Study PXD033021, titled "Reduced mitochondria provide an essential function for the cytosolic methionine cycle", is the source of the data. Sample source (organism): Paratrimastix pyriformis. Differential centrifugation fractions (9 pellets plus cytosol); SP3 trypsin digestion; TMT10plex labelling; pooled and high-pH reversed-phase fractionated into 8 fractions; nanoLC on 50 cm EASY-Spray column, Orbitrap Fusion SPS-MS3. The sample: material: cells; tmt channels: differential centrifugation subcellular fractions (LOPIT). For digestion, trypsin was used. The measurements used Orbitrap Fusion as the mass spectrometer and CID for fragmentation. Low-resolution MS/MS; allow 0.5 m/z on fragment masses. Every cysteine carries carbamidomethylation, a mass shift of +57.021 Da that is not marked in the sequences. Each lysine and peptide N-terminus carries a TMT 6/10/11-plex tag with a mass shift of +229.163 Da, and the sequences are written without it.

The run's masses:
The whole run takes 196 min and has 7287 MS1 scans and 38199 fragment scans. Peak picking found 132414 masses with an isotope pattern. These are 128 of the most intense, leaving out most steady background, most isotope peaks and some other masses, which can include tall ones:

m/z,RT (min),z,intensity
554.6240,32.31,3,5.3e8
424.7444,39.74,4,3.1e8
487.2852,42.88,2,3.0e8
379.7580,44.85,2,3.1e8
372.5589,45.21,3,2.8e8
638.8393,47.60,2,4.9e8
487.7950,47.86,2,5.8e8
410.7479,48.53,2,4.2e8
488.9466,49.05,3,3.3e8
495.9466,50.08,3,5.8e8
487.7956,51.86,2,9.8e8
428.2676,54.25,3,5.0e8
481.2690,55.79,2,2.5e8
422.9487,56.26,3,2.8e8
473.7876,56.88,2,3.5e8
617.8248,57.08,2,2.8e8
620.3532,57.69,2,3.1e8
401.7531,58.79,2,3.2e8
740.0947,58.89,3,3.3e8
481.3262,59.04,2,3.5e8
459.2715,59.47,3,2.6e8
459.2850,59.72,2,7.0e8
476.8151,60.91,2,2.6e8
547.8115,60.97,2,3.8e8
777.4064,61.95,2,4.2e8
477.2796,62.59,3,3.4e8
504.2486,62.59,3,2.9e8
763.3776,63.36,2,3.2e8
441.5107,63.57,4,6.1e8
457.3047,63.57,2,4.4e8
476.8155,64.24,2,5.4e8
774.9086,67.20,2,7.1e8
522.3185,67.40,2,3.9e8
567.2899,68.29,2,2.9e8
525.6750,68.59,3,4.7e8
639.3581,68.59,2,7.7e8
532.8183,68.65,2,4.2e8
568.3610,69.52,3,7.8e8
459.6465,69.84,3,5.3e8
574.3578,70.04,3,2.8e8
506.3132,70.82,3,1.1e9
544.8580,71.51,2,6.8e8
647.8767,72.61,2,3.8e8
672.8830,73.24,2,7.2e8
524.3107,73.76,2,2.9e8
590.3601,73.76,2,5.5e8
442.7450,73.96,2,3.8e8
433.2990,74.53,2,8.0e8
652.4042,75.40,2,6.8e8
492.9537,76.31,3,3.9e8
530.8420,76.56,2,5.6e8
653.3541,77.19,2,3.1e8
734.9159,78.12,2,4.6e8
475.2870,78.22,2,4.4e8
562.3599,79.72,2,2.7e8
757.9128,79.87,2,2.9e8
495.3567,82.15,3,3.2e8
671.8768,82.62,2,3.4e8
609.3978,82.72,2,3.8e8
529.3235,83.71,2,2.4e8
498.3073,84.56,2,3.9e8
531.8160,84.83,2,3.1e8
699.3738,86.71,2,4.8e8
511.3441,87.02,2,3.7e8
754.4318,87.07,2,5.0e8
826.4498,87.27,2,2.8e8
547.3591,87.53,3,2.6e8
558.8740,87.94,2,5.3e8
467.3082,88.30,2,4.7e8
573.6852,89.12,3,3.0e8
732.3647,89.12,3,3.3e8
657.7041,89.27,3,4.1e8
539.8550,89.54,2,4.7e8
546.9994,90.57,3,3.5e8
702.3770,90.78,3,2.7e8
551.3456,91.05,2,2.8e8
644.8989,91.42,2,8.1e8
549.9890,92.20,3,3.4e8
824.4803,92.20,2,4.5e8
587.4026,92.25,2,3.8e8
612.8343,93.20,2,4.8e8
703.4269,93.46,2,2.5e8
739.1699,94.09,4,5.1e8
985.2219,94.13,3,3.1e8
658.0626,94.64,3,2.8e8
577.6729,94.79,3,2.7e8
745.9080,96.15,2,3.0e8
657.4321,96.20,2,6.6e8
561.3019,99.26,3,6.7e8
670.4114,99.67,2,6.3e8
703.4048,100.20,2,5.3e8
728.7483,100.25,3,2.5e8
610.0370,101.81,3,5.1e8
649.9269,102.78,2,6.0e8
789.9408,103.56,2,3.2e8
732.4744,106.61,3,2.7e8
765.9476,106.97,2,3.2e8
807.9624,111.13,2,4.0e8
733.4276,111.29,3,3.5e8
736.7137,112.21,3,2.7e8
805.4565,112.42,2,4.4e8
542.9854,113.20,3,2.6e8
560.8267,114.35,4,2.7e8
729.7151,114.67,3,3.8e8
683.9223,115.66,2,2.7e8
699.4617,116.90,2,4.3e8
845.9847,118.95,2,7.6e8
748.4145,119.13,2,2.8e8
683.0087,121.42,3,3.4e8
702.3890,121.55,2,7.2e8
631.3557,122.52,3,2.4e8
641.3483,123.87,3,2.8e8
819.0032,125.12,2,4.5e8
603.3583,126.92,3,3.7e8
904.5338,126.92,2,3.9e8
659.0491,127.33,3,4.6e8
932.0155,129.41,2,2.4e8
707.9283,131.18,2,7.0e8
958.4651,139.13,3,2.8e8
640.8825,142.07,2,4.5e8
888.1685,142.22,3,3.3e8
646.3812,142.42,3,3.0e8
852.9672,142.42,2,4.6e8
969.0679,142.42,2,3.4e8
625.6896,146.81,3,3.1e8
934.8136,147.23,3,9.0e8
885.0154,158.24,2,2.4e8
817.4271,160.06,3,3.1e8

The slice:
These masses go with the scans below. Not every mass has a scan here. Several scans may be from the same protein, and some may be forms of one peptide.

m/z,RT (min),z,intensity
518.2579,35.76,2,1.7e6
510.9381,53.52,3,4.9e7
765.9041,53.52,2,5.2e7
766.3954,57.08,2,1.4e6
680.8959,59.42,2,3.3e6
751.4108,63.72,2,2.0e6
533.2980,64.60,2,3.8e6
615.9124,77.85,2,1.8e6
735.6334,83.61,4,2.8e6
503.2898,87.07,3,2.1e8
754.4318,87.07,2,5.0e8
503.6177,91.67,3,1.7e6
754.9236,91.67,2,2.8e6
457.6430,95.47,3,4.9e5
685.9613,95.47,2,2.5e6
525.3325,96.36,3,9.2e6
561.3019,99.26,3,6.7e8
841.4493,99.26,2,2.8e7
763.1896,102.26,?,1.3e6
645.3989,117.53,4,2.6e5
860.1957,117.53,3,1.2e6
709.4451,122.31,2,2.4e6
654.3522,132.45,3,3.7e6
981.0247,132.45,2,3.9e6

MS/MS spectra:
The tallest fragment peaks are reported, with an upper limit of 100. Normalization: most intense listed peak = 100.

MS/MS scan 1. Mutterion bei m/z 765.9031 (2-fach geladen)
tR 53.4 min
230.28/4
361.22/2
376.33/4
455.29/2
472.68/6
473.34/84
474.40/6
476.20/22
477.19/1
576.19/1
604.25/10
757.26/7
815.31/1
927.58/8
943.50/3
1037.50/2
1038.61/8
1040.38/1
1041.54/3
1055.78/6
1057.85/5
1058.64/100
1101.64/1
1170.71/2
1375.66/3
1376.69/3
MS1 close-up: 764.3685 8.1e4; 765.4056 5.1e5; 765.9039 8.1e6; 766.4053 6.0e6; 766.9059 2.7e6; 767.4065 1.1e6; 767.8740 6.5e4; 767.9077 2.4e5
Annotated peaks:
| m/z | ion |
|---|---|
| 361.22 | b1 |
| 376.33 | y1 |
| 455.29 | y2-H2O |
| 473.34 | y2 |
| 474.40 | y2 iso1 |
| 476.20 | b2 |
| 477.19 | b2 iso1 |
| 604.25 | b3 |
| 815.31 | b5 |
| 927.58 | y6 |
| 943.50 | b6 |
| 1038.61 | y7-NH3 |
| 1041.54 | b7-NH3 |
| 1055.78 | y7 |
| 1058.64 | b7 |
Possible sequences:
1. MDQPNQDPK, probability 0.99
Protein: Elongation factor 1-alpha (PAPYR_8223, A0ABQ8UB07)

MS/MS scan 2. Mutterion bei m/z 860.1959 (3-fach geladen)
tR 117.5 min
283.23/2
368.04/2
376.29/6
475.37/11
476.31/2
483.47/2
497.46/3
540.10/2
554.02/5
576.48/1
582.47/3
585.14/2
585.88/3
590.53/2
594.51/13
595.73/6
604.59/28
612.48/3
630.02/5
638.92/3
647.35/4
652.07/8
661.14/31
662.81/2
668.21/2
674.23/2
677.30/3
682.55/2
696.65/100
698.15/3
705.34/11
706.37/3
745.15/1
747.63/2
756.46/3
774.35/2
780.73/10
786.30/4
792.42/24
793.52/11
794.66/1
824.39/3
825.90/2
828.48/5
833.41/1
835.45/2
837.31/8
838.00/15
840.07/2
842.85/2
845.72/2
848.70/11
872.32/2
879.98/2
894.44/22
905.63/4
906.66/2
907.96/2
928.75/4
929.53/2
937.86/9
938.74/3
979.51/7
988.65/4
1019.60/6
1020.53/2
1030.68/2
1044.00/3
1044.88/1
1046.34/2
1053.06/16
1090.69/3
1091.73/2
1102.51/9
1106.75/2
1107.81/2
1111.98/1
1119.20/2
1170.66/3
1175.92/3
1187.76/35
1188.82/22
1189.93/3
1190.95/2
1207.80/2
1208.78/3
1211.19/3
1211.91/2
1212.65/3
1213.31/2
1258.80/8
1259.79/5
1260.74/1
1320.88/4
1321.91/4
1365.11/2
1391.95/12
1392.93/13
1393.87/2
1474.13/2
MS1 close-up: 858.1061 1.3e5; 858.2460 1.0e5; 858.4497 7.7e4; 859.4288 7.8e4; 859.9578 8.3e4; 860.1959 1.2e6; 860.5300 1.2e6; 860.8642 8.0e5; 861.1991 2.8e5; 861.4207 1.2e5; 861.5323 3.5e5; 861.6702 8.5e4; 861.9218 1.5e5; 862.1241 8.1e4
Annotated peaks:
| m/z | ion |
|---|---|
| 376.29 | y1 |
| 475.37 | y2 |
| 476.31 | y2 iso1 |
| 497.46 | b7++ |
| 554.02 | b8++ |
| 594.51 | b3-H2O or y9++ |
| 604.59 | y3 or b9++ |
| 612.48 | b3 |
| 630.02 | y10++ |
| 652.07 | b10-H2O++ |
| 661.14 | b10++ |
| 696.65 | b11++ |
| 705.34 | y4 |
| 706.37 | y4 iso1 |
| 780.73 | b13++ |
| 792.42 | y5 |
| 838.00 | b14++ |
| 894.44 | b15++ or b6 |
| 905.63 | y6 |
| 906.66 | y6 iso1 |
| 937.86 | b16++ |
| 1019.60 | y7 |
| 1020.53 | y7 iso1 |
| 1053.06 | b18++ or y18-H2O++ |
| 1090.69 | y8 |
| 1091.73 | y8 iso1 |
| 1102.51 | b19++ |
| 1106.75 | b8 |
| 1107.81 | b8 iso1 |
| 1170.66 | y9-NH3 |
| 1187.76 | y9 |
| 1188.82 | y9 iso1 |
| 1207.80 | b9 |
| 1258.80 | y10 |
| 1259.79 | y10 iso1 |
| 1320.88 | b10 |
| 1321.91 | b10 iso1 |
| 1391.95 | b11 |
| 1392.93 | b11 iso1 |
Possible sequences:
1. ILRPGQVITIAPANLSTEVK, probability 0.99
Protein: Elongation factor 1-alpha (PAPYR_8223, A0ABQ8UB07)

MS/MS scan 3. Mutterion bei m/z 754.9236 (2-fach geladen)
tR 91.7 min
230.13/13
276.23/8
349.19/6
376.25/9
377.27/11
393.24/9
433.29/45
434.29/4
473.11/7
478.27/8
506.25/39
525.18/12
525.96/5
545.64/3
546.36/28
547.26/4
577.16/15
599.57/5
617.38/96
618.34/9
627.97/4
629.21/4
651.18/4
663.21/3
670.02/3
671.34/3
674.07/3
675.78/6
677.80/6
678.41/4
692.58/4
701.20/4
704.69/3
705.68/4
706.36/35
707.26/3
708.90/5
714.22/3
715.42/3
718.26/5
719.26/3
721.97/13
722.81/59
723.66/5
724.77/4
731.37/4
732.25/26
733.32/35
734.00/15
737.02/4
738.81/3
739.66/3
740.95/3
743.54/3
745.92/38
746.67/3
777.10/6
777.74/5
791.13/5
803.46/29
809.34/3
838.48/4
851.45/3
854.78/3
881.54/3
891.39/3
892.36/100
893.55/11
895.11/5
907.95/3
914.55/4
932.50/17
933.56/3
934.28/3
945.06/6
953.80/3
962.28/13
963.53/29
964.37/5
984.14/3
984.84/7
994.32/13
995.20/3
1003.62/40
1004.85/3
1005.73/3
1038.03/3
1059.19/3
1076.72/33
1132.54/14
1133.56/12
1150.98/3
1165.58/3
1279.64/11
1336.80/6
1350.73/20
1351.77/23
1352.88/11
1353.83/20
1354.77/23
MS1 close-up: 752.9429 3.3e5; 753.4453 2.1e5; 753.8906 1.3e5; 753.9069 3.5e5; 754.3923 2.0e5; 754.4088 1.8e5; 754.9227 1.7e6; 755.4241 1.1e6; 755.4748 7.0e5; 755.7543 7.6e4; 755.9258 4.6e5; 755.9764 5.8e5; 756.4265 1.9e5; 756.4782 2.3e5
Annotated peaks:
| m/z | ion |
|---|---|
| 349.19 | a1 |
| 376.25 | y1 |
| 377.27 | b1 |
| 433.29 | y2 |
| 434.29 | y2 iso1 |
| 478.27 | a2 |
| 506.25 | b2 |
| 546.36 | y3 |
| 547.26 | y3 iso1 |
| 577.16 | b3 |
| 617.38 | y4 |
| 618.34 | y4 iso1 |
| 678.41 | a4 |
| 706.36 | b4 |
| 707.26 | b4 iso1 |
| 745.92 | prec-H2O++ |
| 803.46 | y6 |
| 892.36 | b6 |
| 893.55 | b6 iso1 |
| 914.55 | y7-H2O |
| 932.50 | y7 |
| 933.56 | y7 iso1 |
| 963.53 | b7 |
| 964.37 | b7 iso1 |
| 1003.62 | y8 |
| 1132.54 | y9 |
| 1133.56 | b9 |
Possible sequences:
1. FEAEAN[Deamidated]AIGK, probability 0.99
Protein: Elongation factor 1-alpha (PAPYR_8223, A0ABQ8UB07)

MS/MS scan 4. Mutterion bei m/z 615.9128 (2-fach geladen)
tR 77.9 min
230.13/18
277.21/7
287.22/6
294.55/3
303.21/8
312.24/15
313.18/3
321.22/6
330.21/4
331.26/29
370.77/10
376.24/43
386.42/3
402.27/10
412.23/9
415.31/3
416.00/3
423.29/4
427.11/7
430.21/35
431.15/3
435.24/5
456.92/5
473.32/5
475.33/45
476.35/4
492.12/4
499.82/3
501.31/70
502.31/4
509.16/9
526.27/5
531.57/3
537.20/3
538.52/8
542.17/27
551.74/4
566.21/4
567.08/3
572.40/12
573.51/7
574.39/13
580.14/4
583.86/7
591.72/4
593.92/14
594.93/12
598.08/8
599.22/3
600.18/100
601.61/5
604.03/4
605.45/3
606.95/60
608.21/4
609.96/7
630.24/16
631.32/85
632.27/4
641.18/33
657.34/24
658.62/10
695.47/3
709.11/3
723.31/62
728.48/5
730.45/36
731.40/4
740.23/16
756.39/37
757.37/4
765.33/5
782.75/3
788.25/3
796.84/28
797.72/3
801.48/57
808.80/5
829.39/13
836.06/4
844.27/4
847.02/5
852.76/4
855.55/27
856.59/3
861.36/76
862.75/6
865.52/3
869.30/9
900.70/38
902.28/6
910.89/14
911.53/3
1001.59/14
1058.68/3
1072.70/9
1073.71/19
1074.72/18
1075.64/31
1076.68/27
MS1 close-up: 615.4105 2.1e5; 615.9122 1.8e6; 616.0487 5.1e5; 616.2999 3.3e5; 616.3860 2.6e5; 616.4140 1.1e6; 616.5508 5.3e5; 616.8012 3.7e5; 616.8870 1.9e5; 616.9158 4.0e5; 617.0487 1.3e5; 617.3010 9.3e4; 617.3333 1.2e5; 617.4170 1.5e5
Annotated peaks:
| m/z | ion |
|---|---|
| 303.21 | a1 |
| 331.26 | b1 |
| 376.24 | y1 |
| 402.27 | a2 |
| 412.23 | b2-H2O |
| 430.21 | b2 |
| 431.15 | b2 iso1 |
| 473.32 | a3 |
| 475.33 | y2 |
| 476.35 | y2 iso1 |
| 501.31 | b3 |
| 502.31 | b3 iso1 |
| 574.39 | y3 |
| 606.95 | prec-H2O++ |
| 631.32 | y4 |
| 632.27 | y4 iso1 |
| 657.34 | b5 |
| 728.48 | a6 |
| 730.45 | y5 |
| 731.40 | y5 iso1 |
| 756.39 | b6 |
| 757.37 | b6 iso1 |
| 801.48 | y6 |
| 855.55 | b7 |
| 856.59 | b7 iso1 |
| 900.70 | y7 |
Possible sequences:
1. TVAVGVVK, probability 0.99
Protein: Elongation factor 1-alpha (PAPYR_8223, A0ABQ8UB07)

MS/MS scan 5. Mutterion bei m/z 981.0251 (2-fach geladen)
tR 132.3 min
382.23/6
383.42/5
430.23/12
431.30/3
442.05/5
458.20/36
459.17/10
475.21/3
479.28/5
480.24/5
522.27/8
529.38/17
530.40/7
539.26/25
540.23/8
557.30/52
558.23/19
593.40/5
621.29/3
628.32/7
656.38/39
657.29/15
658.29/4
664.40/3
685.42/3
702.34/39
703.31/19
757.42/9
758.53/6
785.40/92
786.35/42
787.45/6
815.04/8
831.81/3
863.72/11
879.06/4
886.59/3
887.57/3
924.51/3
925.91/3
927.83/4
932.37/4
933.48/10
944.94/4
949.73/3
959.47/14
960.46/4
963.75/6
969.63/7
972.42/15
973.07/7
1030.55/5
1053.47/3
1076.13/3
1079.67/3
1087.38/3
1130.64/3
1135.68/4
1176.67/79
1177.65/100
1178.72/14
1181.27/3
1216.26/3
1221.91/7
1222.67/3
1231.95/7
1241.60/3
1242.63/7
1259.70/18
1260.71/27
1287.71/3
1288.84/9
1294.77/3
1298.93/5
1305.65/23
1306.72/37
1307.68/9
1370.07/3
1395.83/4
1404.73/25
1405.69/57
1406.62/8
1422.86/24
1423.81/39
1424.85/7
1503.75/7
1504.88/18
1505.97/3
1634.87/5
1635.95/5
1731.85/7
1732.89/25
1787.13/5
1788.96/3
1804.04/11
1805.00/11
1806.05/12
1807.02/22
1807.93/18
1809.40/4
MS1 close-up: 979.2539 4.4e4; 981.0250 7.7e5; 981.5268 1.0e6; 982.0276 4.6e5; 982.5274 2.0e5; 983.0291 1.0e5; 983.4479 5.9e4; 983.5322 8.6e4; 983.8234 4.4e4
Annotated peaks:
| m/z | ion |
|---|---|
| 430.23 | a2 |
| 458.20 | b2 |
| 459.17 | b2 iso1 |
| 522.27 | y5-NH3 |
| 529.38 | a3 |
| 539.26 | y5 or b3-H2O |
| 557.30 | b3 |
| 558.23 | b3 iso1 |
| 628.32 | a4 |
| 656.38 | b4 |
| 657.29 | b4 iso1 |
| 685.42 | y6-NH3 |
| 702.34 | y6 |
| 703.31 | y6 iso1 |
| 757.42 | a5 |
| 785.40 | b5 |
| 786.35 | b5 iso1 |
| 932.37 | y8 |
| 1079.67 | y9 |
| 1130.64 | b8 |
| 1176.67 | y10 |
| 1241.60 | b9-H2O |
| 1259.70 | b9 |
| 1287.71 | y11-H2O |
| 1305.65 | y11 |
| 1404.73 | y12 |
| 1503.75 | y13 |
| 1634.87 | y14 |
| 1635.95 | y14 iso1 |
Possible sequences:
1. PMVVEPFTEYPPLGR, probability 0.99
Protein: Elongation factor 1-alpha (PAPYR_8223, A0ABQ8UB07)

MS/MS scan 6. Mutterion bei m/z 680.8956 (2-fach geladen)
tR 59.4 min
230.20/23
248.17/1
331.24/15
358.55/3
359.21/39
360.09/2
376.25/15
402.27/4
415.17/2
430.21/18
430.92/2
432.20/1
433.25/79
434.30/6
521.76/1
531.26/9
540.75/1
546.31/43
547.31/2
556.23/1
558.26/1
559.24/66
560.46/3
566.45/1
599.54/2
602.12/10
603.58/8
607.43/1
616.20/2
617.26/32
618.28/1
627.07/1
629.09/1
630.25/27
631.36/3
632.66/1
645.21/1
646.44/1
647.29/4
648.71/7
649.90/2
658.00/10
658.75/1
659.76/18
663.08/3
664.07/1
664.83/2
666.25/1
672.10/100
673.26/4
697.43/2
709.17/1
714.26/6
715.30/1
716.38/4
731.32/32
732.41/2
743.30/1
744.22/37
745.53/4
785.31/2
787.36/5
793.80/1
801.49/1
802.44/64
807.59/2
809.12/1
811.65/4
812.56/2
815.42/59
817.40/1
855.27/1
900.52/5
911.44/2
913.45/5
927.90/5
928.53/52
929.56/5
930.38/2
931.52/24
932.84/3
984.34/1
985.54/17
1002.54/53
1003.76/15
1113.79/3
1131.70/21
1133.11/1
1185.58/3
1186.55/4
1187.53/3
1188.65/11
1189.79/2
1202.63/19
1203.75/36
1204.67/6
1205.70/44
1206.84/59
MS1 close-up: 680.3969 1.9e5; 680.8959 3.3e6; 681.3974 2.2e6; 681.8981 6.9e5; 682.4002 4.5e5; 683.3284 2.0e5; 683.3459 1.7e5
Compared with scan 3, the neutral mass is about 148.06 Da lighter. Recurring here: scan 3's y1, y2, y3 and y4. Shifted by that mass: that scan's b6 to 744.22 (b5 here), b7 to 815.42 (b6 here).
Annotated peaks:
| m/z | ion |
|---|---|
| 331.24 | a1 |
| 359.21 | b1 |
| 360.09 | b1 iso1 |
| 376.25 | y1 |
| 402.27 | a2 |
| 430.21 | b2 |
| 433.25 | y2 |
| 434.30 | y2 iso1 |
| 531.26 | a3 |
| 546.31 | y3 |
| 547.31 | y3 iso1 |
| 559.24 | b3 |
| 617.26 | y4 |
| 618.28 | y4 iso1 |
| 630.25 | b4 |
| 631.36 | b4 iso1 |
| 672.10 | prec-H2O++ |
| 716.38 | a5 |
| 731.32 | y5 |
| 732.41 | y5 iso1 |
| 744.22 | b5 |
| 787.36 | a6 |
| 802.44 | y6 |
| 815.42 | b6 |
| 900.52 | a7 |
| 913.45 | y7-H2O |
| 928.53 | b7 |
| 929.56 | b7 iso1 |
| 931.52 | y7 |
| 985.54 | b8 or y8-NH3 |
| 1002.54 | y8 |
Possible sequences:
1. EAEANAIGK, probability 0.99
Protein: Elongation factor 1-alpha (PAPYR_8223, A0ABQ8UB07)

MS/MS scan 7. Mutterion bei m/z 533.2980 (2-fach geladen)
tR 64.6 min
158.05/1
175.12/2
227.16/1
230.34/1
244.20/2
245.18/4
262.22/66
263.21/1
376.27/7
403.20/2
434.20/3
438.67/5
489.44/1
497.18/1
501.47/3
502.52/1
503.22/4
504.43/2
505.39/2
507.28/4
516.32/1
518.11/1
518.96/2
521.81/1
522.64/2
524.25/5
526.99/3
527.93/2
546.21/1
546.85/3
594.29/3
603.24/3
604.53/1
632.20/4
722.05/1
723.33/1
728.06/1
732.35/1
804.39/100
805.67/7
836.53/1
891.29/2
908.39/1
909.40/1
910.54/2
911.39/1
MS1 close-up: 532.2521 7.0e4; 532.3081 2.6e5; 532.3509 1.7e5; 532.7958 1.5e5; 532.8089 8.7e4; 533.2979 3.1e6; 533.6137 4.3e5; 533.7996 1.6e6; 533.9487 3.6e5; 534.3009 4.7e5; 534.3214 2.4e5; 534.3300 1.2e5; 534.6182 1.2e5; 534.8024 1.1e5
Annotated peaks:
| m/z | ion |
|---|---|
| 175.12 | y1 |
| 245.18 | y2-NH3 |
| 262.22 | y2 |
| 524.25 | prec-H2O++ |
| 804.39 | b6 |
| 891.29 | b7 |
Possible sequences:
1. GFVVGDSR, probability 0.95
Protein: Elongation factor 1-alpha (PAPYR_8223, A0ABQ8UB07)

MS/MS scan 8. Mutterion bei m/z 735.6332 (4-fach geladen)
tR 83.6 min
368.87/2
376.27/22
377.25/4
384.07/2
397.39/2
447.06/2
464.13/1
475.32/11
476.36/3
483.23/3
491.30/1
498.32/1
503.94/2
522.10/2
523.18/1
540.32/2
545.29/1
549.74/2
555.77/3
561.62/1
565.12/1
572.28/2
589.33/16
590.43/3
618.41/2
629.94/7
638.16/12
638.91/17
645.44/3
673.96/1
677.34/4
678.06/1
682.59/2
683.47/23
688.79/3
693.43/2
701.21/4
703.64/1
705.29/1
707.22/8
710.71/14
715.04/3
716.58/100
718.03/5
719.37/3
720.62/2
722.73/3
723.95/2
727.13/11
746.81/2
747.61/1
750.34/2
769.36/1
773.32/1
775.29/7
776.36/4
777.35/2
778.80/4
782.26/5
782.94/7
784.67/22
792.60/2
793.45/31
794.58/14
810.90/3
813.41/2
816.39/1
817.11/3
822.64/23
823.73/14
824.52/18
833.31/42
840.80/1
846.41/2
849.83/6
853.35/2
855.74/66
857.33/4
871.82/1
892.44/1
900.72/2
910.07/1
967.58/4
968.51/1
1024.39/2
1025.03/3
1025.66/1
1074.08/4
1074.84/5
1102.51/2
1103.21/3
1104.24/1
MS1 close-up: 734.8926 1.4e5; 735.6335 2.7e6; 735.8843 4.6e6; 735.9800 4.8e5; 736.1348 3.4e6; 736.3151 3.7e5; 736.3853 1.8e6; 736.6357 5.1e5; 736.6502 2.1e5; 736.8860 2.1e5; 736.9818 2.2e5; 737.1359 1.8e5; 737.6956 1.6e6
Annotated peaks:
| m/z | ion |
|---|---|
| 376.27 | y1 |
| 377.25 | y1 iso1 |
| 475.32 | y2 |
| 476.36 | y2 iso1 |
| 589.33 | y3 |
| 590.43 | y3 iso1 |
| 716.58 | b18+++ |
| 746.81 | b11++ |
| 784.67 | b20+++ |
| 793.45 | y5 |
| 794.58 | y5 iso1 |
| 822.64 | b21+++ |
| 833.31 | b13++ |
| 855.74 | b22+++ |
| 967.58 | b16++ |
| 1074.08 | b18++ |
| 1102.51 | b19++ |
Possible sequences:
1. SVEMHHTALEQATPGDNVGFNVK, probability 0.99
Protein: Elongation factor 1-alpha (PAPYR_8223, A0ABQ8UB07)

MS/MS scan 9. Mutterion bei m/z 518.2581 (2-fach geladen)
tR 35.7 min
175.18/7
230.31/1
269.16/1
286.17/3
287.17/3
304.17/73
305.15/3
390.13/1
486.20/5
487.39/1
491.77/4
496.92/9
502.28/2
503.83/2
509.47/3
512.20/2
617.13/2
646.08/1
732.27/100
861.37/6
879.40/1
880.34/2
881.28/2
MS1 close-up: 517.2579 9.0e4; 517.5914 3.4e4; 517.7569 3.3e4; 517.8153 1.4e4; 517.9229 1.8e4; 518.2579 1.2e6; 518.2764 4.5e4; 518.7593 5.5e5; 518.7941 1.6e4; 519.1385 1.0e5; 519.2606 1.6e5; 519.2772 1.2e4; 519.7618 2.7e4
Annotated peaks:
| m/z | ion |
|---|---|
| 175.18 | y1 |
| 304.17 | y2 |
| 390.13 | b1 |
| 486.20 | b3-H2O |
| 487.39 | b3-H2O iso1 |
| 509.47 | prec-H2O++ |
| 617.13 | b4 |
| 732.27 | b5 |
| 861.37 | b6 |
Possible sequences:
1. CGGIDER, probability 0.98
Protein: Elongation factor 1-alpha (PAPYR_8223, A0ABQ8UB07)

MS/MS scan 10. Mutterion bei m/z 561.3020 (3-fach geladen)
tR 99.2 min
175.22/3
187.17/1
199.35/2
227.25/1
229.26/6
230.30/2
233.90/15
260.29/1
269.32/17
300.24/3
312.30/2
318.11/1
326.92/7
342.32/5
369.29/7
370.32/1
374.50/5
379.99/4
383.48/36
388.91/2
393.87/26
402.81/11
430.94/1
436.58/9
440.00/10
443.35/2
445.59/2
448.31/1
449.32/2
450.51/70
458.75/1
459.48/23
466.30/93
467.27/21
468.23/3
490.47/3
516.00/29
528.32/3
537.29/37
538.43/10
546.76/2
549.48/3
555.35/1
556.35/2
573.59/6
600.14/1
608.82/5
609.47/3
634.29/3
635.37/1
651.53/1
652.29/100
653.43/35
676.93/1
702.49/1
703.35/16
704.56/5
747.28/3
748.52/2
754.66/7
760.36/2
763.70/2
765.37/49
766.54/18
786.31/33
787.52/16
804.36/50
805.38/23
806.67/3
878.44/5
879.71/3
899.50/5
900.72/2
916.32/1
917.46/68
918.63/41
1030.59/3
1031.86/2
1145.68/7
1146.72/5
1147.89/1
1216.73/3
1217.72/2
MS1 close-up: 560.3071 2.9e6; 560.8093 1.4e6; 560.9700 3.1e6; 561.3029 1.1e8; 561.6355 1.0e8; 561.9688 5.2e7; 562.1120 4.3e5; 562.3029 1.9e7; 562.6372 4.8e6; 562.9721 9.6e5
Annotated peaks:
| m/z | ion |
|---|---|
| 175.22 | y1 |
| 233.90 | y4++ |
| 269.32 | y5++ |
| 369.29 | y3 |
| 370.32 | y3 iso1 |
| 383.48 | y7++ |
| 402.81 | b4++ |
| 440.00 | y8++ |
| 459.48 | b5++ |
| 466.30 | y4 |
| 467.27 | y4 iso1 |
| 490.47 | y9++ |
| 516.00 | b6++ |
| 528.32 | a2 |
| 537.29 | y5 |
| 538.43 | y5 iso1 |
| 556.35 | b2 |
| 608.82 | b8++ |
| 634.29 | y6-H2O |
| 635.37 | y6-H2O iso1 |
| 652.29 | y6 |
| 653.43 | y6 iso1 |
| 703.35 | b3 |
| 765.37 | y7 |
| 766.54 | y7 iso1 |
| 786.31 | b4-H2O |
| 804.36 | b4 |
| 805.38 | b4 iso1 |
| 878.44 | y8 |
| 899.50 | b5-H2O |
| 917.46 | b5 |
| 918.63 | b5 iso1 |
| 1030.59 | b6 |
| 1145.68 | b7 |
| 1146.72 | b7 iso1 |
| 1216.73 | b8 |
| 1217.72 | b8 iso1 |
Possible sequences:
1. YYFTIIDAPGHR, probability 0.99
Protein: Elongation factor 1-alpha (PAPYR_8223, A0ABQ8UB07)

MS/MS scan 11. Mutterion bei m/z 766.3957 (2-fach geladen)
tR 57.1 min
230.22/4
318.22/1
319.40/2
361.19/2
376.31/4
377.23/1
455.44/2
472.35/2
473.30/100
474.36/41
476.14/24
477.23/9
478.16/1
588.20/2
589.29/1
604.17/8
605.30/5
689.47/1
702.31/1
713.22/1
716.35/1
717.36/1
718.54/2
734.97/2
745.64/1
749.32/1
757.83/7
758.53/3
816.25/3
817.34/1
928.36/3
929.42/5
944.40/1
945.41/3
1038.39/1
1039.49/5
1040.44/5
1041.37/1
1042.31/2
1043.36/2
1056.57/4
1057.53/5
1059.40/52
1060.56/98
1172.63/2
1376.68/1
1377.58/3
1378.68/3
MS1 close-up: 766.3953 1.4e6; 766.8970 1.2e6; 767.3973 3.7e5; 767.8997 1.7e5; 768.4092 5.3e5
Relative to scan 1, this peptide measures about 0.99 Da heavier. Recurring here: scan 1's b2, b3, y1 and y2.
Annotated peaks:
| m/z | ion |
|---|---|
| 376.31 | y1 |
| 377.23 | y1 iso1 |
| 473.30 | y2 |
| 474.36 | y2 iso1 |
| 476.14 | b2 |
| 477.23 | b2 iso1 |
| 604.17 | b3 |
| 816.25 | b5 |
| 817.34 | b5 iso1 |
| 928.36 | y6 |
| 1039.49 | y7-NH3 |
| 1056.57 | y7 |
| 1059.40 | b7 |
Possible sequences:
1. MDQPN[Deamidated]QDPK, probability 0.55
2. MDQ[Deamidated]PNQDPK, probability 0.20
3. MDQPNQ[Deamidated]DPK, probability 0.10
These differ only in where the modification sits.
Protein: Elongation factor 1-alpha (PAPYR_8223, A0ABQ8UB07)

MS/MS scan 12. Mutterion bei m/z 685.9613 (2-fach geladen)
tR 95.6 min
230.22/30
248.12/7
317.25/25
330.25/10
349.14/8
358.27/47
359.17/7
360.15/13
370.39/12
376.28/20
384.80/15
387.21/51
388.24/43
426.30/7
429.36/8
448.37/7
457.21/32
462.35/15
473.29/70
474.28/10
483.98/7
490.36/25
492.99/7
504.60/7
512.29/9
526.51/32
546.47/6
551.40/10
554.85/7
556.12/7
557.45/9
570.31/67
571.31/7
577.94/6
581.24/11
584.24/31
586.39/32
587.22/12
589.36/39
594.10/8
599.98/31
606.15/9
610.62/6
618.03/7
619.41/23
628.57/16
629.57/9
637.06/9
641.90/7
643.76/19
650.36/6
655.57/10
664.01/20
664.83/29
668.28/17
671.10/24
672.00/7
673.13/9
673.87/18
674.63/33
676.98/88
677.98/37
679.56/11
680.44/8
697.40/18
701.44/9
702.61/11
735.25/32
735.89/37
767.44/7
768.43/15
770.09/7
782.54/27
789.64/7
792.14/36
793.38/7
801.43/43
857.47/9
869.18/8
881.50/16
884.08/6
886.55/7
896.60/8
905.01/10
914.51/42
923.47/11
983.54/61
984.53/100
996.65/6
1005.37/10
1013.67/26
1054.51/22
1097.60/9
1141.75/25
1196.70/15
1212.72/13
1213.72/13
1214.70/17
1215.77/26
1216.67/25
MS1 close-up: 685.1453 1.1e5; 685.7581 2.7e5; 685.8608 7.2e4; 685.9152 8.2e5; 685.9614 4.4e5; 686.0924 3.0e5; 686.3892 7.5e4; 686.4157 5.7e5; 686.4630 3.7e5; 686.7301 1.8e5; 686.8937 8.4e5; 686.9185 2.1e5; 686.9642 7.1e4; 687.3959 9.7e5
Annotated peaks:
| m/z | ion |
|---|---|
| 330.25 | a1 |
| 358.27 | b1 or y1-H2O |
| 376.28 | y1 |
| 457.21 | b2 |
| 473.29 | y2-NH3 |
| 474.28 | y2-NH3 iso1 |
| 490.36 | y2 |
| 570.31 | b3 |
| 589.36 | y3 |
| 676.98 | prec-H2O++ |
| 782.54 | b5 |
| 801.43 | y5 |
| 881.50 | b6 |
| 896.60 | y6-H2O |
| 914.51 | y6 |
| 996.65 | y7-NH3 |
| 1013.67 | y7 |
Possible sequences:
1. QVILVVNK, probability 0.99
Protein: Elongation factor 1-alpha (PAPYR_8223, A0ABQ8UB07)

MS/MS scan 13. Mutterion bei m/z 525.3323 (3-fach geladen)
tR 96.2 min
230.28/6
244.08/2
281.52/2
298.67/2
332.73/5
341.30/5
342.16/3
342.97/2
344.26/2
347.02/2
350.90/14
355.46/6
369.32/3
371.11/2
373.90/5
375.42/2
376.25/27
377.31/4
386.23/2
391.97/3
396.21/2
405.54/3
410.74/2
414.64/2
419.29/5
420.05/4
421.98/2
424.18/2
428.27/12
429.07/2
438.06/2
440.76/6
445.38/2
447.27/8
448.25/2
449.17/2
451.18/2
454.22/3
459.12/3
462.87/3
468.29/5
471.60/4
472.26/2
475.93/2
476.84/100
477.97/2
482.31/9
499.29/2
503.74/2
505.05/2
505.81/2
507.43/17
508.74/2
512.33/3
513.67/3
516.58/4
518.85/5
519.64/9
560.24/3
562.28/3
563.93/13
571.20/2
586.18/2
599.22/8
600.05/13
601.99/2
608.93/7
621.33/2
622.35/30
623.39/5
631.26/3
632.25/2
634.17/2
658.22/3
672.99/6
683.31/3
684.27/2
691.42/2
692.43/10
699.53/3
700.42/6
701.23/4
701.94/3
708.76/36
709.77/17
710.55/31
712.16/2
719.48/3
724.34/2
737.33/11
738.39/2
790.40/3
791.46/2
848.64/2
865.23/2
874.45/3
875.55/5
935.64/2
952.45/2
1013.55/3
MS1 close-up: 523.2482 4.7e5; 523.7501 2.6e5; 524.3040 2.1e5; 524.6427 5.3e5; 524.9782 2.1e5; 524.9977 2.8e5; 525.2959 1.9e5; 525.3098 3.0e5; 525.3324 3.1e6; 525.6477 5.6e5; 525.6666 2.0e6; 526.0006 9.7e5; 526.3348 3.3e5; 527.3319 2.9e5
Annotated peaks:
| m/z | ion |
|---|---|
| 369.32 | y4++ |
| 376.25 | y1 |
| 377.31 | y1 iso1 |
| 386.23 | b1 |
| 476.84 | b6++ |
| 482.31 | b2-NH3 |
| 519.64 | prec-H2O+++ |
| 600.05 | b8++ |
| 622.35 | y3 |
| 623.39 | y3 iso1 |
| 692.43 | b4-NH3 |
| 737.33 | y4 |
| 738.39 | y4 iso1 |
| 952.45 | b6 |
Possible sequences:
1. RLPIQDVFK, probability 0.99
Protein: Elongation factor 1-alpha (PAPYR_8223, A0ABQ8UB07)

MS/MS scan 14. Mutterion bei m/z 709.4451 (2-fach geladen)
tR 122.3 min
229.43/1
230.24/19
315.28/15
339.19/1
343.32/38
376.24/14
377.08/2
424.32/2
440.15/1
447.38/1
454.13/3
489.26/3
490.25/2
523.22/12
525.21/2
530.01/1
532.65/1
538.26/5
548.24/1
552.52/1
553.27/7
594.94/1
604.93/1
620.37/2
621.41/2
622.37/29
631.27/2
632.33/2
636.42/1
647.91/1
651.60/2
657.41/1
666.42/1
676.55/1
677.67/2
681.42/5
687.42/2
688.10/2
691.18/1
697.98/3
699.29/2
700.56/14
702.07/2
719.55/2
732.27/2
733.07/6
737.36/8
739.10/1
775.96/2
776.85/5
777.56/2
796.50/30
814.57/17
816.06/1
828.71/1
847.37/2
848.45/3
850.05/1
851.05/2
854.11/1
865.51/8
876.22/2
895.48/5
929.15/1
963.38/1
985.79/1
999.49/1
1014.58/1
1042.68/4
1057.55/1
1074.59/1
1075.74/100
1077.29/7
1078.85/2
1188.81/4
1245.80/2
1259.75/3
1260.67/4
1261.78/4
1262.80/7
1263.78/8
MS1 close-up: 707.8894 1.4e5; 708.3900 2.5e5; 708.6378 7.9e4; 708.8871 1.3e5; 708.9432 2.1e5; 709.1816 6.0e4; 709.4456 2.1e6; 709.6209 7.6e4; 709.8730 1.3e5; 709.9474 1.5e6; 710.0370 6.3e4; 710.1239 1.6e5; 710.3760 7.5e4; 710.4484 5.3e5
Against scan 13, this peptide measures about 156.10 Da lighter. The peaks in common include scan 13's y1, y3 and y4. Moved by the same mass: that scan's b6 to 796.50 (b5 here).
Annotated peaks:
| m/z | ion |
|---|---|
| 315.28 | a1 |
| 343.32 | b1 |
| 376.24 | y1 |
| 377.08 | y1 iso1 |
| 523.22 | y2 |
| 525.21 | a3 |
| 538.26 | y7++ |
| 553.27 | b3 |
| 622.37 | y3 |
| 681.42 | b4 |
| 700.56 | prec-H2O++ |
| 737.36 | y4 |
| 796.50 | b5 |
| 848.45 | y5-NH3 |
| 865.51 | y5 |
| 895.48 | b6 |
| 1042.68 | b7 |
| 1075.74 | y7 |
Possible sequences:
1. LPIQDVFK, probability 0.99
Protein: Elongation factor 1-alpha (PAPYR_8223, A0ABQ8UB07)

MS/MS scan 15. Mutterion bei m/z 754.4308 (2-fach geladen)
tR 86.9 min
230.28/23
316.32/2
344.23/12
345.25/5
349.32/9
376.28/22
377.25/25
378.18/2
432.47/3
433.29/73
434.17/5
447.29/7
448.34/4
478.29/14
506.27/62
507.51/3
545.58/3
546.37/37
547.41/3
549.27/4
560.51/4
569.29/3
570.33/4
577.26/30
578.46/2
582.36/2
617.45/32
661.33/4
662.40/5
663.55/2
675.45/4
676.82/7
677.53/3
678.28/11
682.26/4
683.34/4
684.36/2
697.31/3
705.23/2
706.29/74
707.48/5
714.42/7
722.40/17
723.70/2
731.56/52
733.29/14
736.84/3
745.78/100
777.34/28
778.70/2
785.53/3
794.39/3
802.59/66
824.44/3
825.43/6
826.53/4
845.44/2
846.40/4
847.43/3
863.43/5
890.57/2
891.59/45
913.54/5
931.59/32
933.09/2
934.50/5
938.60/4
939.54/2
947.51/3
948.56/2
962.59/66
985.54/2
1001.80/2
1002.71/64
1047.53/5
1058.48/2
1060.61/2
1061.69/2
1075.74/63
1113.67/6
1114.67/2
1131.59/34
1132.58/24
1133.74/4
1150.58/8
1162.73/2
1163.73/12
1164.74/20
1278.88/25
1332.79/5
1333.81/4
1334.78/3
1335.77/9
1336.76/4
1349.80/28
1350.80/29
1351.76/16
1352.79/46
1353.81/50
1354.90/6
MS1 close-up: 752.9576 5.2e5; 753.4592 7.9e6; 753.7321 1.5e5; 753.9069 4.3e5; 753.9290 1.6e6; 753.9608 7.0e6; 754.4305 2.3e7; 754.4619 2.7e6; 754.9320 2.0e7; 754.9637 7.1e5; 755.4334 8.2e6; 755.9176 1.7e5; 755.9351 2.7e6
Compared with scan 3, this peptide measures about 0.99 Da lighter. The peaks in common include that scan's b1, b2, b3, b4, y1, y2, y3 and y4.
Annotated peaks:
| m/z | ion |
|---|---|
| 349.32 | a1 |
| 376.28 | y1 |
| 377.25 | b1 |
| 378.18 | b1 iso1 |
| 433.29 | y2 |
| 434.17 | y2 iso1 |
| 478.29 | a2 |
| 506.27 | b2 |
| 546.37 | y3 |
| 547.41 | y3 iso1 |
| 549.27 | a3 |
| 577.26 | b3 |
| 578.46 | b3 iso1 |
| 617.45 | y4 |
| 678.28 | a4 |
| 706.29 | b4 |
| 707.48 | b4 iso1 |
| 714.42 | y5-NH3 |
| 731.56 | y5 |
| 745.78 | prec-H2O++ |
| 777.34 | b5 |
| 785.53 | y6-NH3 |
| 802.59 | y6 |
| 891.59 | b6 |
| 913.54 | y7-H2O |
| 931.59 | y7 |
| 934.50 | a7 |
| 962.59 | b7 |
| 985.54 | y8-NH3 |
| 1002.71 | y8 |
| 1058.48 | b8-NH3 |
| 1075.74 | b8 |
| 1113.67 | y9-H2O |
| 1131.59 | y9 |
Possible sequences:
1. FEAEANAIGK, probability 0.99
Protein: Elongation factor 1-alpha (PAPYR_8223, A0ABQ8UB07)

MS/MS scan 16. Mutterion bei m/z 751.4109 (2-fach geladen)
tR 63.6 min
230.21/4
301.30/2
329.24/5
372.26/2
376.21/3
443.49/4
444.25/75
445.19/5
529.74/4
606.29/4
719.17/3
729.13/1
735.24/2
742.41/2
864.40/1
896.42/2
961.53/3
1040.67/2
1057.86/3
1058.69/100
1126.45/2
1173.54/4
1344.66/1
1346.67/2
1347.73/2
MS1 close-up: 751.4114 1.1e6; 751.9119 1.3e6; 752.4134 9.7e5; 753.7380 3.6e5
Annotated peaks:
| m/z | ion |
|---|---|
| 301.30 | a1 |
| 329.24 | b1 |
| 376.21 | y1 |
| 444.25 | b2 |
| 445.19 | b2 iso1 |
| 529.74 | y7++ |
| 606.29 | y3 |
| 735.24 | y4 |
| 864.40 | y5 |
| 896.42 | b6 |
| 961.53 | y6 |
| 1058.69 | y7 |
| 1126.45 | b8 |
| 1173.54 | y8 |
Possible sequences:
1. VDPPQ[Deamidated]ETEK, probability 0.98
Protein: Elongation factor 1-alpha (PAPYR_8223, A0ABQ8UB07)

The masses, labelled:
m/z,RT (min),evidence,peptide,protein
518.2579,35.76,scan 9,CGGIDER,Elongation factor 1-alpha (A0ABQ8UB07)
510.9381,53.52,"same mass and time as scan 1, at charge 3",MDQPNQDPK,Elongation factor 1-alpha (A0ABQ8UB07)
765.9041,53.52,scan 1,MDQPNQDPK,Elongation factor 1-alpha (A0ABQ8UB07)
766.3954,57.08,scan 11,MDQPN[Deamidated]QDPK (site uncertain),Elongation factor 1-alpha (A0ABQ8UB07)
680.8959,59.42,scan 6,EAEANAIGK,Elongation factor 1-alpha (A0ABQ8UB07)
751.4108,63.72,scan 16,VDPPQ[Deamidated]ETEK,Elongation factor 1-alpha (A0ABQ8UB07)
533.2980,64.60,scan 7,GFVVGDSR,Elongation factor 1-alpha (A0ABQ8UB07)
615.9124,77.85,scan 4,TVAVGVVK,Elongation factor 1-alpha (A0ABQ8UB07)
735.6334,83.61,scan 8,SVEMHHTALEQATPGDNVGFNVK,Elongation factor 1-alpha (A0ABQ8UB07)
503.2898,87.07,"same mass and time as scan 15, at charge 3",FEAEANAIGK,Elongation factor 1-alpha (A0ABQ8UB07)
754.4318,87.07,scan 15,FEAEANAIGK,Elongation factor 1-alpha (A0ABQ8UB07)
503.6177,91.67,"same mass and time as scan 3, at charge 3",FEAEAN[Deamidated]AIGK,Elongation factor 1-alpha (A0ABQ8UB07)
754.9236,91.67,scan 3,FEAEAN[Deamidated]AIGK,Elongation factor 1-alpha (A0ABQ8UB07)
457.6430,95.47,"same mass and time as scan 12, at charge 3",QVILVVNK,Elongation factor 1-alpha (A0ABQ8UB07)
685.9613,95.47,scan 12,QVILVVNK,Elongation factor 1-alpha (A0ABQ8UB07)
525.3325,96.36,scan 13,RLPIQDVFK,Elongation factor 1-alpha (A0ABQ8UB07)
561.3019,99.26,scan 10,YYFTIIDAPGHR,Elongation factor 1-alpha (A0ABQ8UB07)
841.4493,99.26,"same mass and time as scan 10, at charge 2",YYFTIIDAPGHR,Elongation factor 1-alpha (A0ABQ8UB07)
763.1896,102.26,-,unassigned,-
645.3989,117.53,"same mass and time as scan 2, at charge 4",ILRPGQVITIAPANLSTEVK,Elongation factor 1-alpha (A0ABQ8UB07)
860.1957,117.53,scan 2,ILRPGQVITIAPANLSTEVK,Elongation factor 1-alpha (A0ABQ8UB07)
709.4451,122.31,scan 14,LPIQDVFK,Elongation factor 1-alpha (A0ABQ8UB07)
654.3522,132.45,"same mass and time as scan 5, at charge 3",PMVVEPFTEYPPLGR,Elongation factor 1-alpha (A0ABQ8UB07)
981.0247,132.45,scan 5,PMVVEPFTEYPPLGR,Elongation factor 1-alpha (A0ABQ8UB07)

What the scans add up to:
- Scans 1, 2, 3, 4, 5, 6, 7, 8, 9, 10, 11, 12, 13, 14, 15 and 16: 14 peptides of Elongation factor 1-alpha (PAPYR_8223, A0ABQ8UB07). These scans cover residues 31-37, 42-51, 85-96, 147-163, 243-251, 267-309, 319-335, 405-419 and 428-435 of its 455 residues.